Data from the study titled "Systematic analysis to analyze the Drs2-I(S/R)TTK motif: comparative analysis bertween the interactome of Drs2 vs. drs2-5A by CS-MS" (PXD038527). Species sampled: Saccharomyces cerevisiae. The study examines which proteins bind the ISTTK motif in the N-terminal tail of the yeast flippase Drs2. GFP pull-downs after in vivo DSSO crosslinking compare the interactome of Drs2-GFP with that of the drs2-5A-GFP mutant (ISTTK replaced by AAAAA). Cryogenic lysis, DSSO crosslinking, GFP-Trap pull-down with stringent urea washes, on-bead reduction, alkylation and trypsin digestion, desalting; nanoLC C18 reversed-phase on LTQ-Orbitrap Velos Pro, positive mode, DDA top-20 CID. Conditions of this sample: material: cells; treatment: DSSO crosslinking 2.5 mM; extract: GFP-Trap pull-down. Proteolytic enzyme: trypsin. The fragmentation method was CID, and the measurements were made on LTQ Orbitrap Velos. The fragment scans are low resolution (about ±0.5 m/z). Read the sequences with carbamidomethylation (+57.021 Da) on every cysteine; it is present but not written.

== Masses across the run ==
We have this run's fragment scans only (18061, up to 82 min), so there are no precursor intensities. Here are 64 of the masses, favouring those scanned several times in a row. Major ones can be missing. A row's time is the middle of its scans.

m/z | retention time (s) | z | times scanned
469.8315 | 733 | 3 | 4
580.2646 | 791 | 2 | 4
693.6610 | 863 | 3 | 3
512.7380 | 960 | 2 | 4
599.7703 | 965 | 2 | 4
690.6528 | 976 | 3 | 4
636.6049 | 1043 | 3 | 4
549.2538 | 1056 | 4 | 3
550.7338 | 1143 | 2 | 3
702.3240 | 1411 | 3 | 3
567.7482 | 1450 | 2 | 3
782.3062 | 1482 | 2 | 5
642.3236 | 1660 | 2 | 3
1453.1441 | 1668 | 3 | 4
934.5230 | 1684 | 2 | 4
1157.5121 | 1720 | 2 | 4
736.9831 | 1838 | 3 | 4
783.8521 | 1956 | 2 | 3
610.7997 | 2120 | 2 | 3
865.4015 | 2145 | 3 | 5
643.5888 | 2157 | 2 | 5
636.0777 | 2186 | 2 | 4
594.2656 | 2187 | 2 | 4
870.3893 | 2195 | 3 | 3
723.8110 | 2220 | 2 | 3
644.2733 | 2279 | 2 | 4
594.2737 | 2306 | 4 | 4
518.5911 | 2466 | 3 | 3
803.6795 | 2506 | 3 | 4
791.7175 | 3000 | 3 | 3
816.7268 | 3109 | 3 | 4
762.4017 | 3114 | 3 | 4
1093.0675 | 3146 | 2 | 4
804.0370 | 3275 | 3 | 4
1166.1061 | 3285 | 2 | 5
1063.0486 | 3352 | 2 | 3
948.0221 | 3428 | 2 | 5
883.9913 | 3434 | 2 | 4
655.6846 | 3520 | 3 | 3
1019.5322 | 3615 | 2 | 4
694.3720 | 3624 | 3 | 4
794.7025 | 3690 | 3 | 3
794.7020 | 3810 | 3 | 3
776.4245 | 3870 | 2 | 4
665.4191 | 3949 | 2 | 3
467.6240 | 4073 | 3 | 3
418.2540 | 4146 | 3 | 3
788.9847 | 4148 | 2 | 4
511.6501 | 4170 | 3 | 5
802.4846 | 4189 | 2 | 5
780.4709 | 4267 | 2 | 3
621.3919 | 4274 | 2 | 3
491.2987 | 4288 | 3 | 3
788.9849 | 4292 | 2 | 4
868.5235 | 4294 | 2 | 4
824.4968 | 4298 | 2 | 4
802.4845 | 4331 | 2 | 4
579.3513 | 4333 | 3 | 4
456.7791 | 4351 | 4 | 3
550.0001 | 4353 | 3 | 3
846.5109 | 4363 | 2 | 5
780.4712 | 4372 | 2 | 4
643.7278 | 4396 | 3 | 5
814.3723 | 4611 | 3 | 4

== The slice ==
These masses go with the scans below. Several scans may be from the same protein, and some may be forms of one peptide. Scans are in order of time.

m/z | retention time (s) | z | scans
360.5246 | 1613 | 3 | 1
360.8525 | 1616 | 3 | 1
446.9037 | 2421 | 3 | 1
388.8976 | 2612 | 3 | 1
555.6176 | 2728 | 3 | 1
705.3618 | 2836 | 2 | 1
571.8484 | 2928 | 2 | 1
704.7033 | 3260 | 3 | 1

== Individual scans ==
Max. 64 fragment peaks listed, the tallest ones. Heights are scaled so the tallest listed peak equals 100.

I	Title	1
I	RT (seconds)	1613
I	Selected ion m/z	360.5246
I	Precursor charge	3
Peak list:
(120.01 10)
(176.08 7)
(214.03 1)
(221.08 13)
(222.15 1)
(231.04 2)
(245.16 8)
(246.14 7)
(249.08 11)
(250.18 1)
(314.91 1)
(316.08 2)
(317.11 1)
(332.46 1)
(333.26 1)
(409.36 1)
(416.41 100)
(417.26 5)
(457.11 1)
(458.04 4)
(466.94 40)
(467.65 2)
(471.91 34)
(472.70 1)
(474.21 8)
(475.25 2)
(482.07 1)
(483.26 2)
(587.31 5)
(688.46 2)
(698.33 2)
Assignment: FTISRDNAR
Chance of being right: 0.99
Interpreted peaks:
120.01	Imm-F
221.08	a(2)
231.04	b(2)-H2O
249.08	b(2)
416.41	y(7)^2
466.94	y(8)^2
587.31	b(5)-H2O

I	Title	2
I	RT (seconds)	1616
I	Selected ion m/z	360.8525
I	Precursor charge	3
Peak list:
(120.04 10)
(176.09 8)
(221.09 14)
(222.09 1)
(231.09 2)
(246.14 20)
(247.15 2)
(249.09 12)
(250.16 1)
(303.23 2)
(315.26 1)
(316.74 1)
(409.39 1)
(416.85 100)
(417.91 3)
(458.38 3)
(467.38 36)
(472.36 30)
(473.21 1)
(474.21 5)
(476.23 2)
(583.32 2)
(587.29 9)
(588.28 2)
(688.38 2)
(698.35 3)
Against scan 1, the neutral mass is about 0.98 Da heavier. Shared peaks include scan 1's b(2), y(7)^2 and y(8)^2.
Assignment: FTISRDN(deam)AR
Chance of being right: 0.95
Interpreted peaks:
120.04	Imm-F
221.09	a(2)
246.14	y(2)
249.09	b(2)
303.23	b(5)^2
416.85	y(7)^2
467.38	y(8)^2
476.23	y(4)
587.29	b(5)-H2O

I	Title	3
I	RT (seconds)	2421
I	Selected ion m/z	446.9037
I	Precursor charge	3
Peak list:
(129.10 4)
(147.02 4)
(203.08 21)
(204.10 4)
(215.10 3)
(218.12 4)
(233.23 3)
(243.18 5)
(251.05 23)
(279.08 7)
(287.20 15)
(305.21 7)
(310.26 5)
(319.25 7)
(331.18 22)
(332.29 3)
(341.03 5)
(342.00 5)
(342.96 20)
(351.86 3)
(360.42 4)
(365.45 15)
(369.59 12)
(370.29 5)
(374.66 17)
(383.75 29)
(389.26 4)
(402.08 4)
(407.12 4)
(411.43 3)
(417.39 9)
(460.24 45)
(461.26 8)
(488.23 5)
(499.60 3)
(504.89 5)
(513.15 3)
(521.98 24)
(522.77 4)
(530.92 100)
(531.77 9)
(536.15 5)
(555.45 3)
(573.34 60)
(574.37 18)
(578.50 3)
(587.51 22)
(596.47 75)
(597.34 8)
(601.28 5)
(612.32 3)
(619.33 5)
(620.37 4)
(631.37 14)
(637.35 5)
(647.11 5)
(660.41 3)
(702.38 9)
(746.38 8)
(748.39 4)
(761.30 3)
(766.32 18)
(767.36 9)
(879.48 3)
Assignment: FMKETELELAK
Chance of being right: 0.99
Source protein: UPF0674 endoplasmic reticulum membrane protein YNR021W (YNR021W, P53723)
Interpreted peaks:
129.10	y(1)-H2O
147.02	y(1)
218.12	y(2)
251.05	a(2)
279.08	b(2)
287.20	y(5)^2
319.25	b(5)^2
331.18	y(3)
351.86	y(6)^2
374.66	b(6)-H2O^2
383.75	b(6)^2
389.26	b(3)-H2O
407.12	b(3)
460.24	y(4)
461.26	y(4) iso1
504.89	b(8)^2
521.98	y(9)-H2O^2
530.92	y(9)^2
536.15	b(4)
573.34	y(5)
574.37	y(5) iso1
596.47	y(10)^2
637.35	b(5)
702.38	y(6)
766.32	b(6)
767.36	b(6) iso1
879.48	b(7)

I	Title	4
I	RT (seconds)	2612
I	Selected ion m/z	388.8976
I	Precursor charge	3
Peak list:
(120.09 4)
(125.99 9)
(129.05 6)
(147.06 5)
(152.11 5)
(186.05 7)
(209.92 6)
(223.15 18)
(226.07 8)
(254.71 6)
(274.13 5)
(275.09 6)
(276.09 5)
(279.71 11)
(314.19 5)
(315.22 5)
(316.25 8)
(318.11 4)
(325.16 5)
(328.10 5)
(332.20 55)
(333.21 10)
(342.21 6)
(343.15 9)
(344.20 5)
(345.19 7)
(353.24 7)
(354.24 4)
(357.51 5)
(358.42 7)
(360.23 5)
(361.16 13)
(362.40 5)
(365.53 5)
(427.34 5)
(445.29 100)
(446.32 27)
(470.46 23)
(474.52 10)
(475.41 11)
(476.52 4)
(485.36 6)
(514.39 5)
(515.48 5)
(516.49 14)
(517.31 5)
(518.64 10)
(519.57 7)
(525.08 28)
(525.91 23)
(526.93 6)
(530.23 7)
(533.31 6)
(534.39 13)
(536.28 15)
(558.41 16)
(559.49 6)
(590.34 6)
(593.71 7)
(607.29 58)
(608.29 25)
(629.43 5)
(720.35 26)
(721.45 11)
Assignment: PQYFAIIGKK
Chance of being right: 0.99
Source protein: Trafficking protein particle complex subunit 20 (TRS20, P38334)
Interpreted peaks:
120.09	Imm-F
147.06	y(1)
223.15	y(4)^2
226.07	b(2)
275.09	y(2)
279.71	y(5)^2
332.20	y(3)
361.16	a(3) or b(6)^2
445.29	y(4)
446.32	y(4) iso1
470.46	y(8)^2
534.39	y(9)^2
536.28	b(4)
558.41	y(5)
559.49	y(5) iso1
607.29	b(5)
608.29	b(5) iso1
629.43	y(6)
720.35	b(6)
721.45	b(6) iso1

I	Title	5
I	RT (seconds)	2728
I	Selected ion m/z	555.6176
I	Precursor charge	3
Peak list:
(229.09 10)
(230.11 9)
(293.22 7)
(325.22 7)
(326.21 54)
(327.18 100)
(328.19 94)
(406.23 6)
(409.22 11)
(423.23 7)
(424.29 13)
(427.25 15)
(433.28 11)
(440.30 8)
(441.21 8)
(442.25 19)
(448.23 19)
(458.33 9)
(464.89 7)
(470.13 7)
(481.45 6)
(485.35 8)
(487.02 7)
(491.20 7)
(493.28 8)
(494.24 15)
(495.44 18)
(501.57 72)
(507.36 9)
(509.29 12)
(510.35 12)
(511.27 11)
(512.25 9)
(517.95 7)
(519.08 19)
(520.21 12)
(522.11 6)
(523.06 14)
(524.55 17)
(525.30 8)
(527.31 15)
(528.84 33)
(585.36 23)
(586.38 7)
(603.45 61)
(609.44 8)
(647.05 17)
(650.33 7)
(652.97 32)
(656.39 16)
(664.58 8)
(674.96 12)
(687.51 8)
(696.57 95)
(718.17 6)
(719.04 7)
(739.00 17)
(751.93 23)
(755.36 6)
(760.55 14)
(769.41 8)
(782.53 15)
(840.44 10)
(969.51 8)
Assignment: GSQSVVHEALAHLCR isolated at M+1
Chance of being right: 0.99
Source protein: Uncharacterized protein YMR209C (YMR209C, Q03648)
Interpreted peaks:
293.22	y(4)^2
441.21	b(5)-H2O
442.25	b(5)-NH3
448.23	y(3)
485.35	y(8)^2
585.36	y(4)
586.38	y(4) iso1
603.45	y(10)^2
652.97	y(11)^2
656.39	y(5)
696.57	y(12)^2
760.55	y(13)^2
769.41	y(6)
840.44	y(7)
969.51	y(8)

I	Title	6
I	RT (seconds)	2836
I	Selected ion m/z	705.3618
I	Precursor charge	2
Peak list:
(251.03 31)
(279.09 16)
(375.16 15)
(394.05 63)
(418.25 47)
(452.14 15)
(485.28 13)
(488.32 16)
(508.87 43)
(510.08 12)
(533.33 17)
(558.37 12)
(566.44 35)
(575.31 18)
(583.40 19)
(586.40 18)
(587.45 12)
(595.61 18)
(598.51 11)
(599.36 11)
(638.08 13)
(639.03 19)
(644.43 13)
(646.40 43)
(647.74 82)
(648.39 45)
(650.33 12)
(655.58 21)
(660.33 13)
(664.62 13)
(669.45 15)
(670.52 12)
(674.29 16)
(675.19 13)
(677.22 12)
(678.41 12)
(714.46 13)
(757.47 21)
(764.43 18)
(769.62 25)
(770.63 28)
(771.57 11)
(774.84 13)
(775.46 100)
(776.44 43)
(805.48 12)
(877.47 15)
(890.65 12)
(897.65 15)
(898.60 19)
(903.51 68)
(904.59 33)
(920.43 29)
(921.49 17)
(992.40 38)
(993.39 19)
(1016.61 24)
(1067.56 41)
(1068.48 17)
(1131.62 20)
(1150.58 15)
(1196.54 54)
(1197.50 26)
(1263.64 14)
Assignment: DYDLKEIDSAIK
Chance of being right: 0.99
Source protein: SRP-independent targeting protein 3 (PHO88, P38264)
Interpreted peaks:
251.03	a(2)
279.09	b(2)
394.05	b(3)
418.25	y(4)
508.87	y(9)^2
533.33	y(5)
566.44	y(10)^2
646.40	y(6)
647.74	y(11)^2
764.43	b(6)
775.46	y(7)
776.44	y(7) iso1
877.47	b(7)
903.51	y(8)
904.59	y(8) iso1
992.40	b(8)
993.39	b(8) iso1
1016.61	y(9)
1131.62	y(10)
1150.58	b(10)
1263.64	b(11)

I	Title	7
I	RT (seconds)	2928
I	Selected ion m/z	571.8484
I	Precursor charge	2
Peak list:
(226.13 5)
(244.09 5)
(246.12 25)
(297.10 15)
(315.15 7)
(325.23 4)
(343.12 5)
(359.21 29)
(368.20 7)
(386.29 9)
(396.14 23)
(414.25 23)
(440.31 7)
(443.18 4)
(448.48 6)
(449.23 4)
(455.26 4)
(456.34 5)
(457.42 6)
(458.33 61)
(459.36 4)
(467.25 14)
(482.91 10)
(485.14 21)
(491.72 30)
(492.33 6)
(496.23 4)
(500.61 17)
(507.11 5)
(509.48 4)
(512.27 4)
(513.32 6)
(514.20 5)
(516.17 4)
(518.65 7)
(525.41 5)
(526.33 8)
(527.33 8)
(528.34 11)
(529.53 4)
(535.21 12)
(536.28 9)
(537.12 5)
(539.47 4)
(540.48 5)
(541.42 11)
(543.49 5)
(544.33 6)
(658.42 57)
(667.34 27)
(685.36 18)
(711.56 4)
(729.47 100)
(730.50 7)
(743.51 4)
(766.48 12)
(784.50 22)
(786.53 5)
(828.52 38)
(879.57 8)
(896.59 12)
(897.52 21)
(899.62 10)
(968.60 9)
Assignment: AATAVASLVLAR
Chance of being right: 0.99
Source protein: Large ribosomal subunit protein uL4A (RPL4A, P10664) (or a close relative)
Interpreted peaks:
226.13	b(3)-H2O
244.09	b(3)
246.12	y(2)
297.10	b(4)-H2O
315.15	b(4)
359.21	y(3)
386.29	a(5)
396.14	b(5)-H2O
414.25	b(5)
440.31	y(4)-H2O
458.33	y(4)
459.36	y(4) iso1
467.25	b(6)-H2O
485.14	b(6)
544.33	a(7)
658.42	y(6)
667.34	b(8)-H2O
685.36	b(8)
729.47	y(7)
730.50	y(7) iso1
766.48	b(9)-H2O
784.50	b(9)
828.52	y(8)
879.57	b(10)-H2O
897.52	b(10)
899.62	y(9)
968.60	b(11)

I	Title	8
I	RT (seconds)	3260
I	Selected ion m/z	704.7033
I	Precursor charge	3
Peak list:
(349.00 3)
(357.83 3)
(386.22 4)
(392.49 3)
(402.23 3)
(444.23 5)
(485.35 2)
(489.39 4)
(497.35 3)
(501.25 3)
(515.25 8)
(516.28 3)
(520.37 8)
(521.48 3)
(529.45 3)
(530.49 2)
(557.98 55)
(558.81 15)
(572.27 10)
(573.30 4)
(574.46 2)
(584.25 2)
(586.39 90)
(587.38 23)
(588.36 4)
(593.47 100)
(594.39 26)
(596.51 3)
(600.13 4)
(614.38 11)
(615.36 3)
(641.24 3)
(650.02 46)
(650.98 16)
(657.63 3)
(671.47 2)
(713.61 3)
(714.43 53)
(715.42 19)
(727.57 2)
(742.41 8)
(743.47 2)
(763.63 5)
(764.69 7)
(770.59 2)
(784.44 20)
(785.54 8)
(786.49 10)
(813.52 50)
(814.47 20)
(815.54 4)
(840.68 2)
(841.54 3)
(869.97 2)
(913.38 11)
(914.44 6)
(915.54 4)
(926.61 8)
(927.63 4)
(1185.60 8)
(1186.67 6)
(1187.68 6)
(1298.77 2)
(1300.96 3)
Assignment: WGAGTLAGPDGSRTASPLELR
Chance of being right: 0.75
Runners-up: other, 0.25
Source protein: Flavoprotein-like protein YCP4 (YCP4, P25349), if the peptide is right
Interpreted peaks:
586.39	b(6)
587.38	b(6) iso1
714.43	b(8) or y(6)
913.38	b(19)^2

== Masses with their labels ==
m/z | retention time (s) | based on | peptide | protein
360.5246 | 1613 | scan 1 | FTISRDNAR | -
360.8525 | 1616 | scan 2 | FTISRDN(deam)AR | -
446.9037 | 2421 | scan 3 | FMKETELELAK | YNR021W
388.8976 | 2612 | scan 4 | PQYFAIIGKK | TRS20
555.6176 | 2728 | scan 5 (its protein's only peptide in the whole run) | GSQSVVHEALAHLCR isolated at M+1 | YMR209C (rests on one peptide)
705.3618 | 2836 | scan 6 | DYDLKEIDSAIK | PHO88
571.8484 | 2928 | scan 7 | AATAVASLVLAR | RPL4A (or a close relative)
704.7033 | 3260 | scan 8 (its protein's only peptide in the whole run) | WGAGTLAGPDGSRTASPLELR (uncertain) | YCP4, if the peptide is right (rests on one peptide)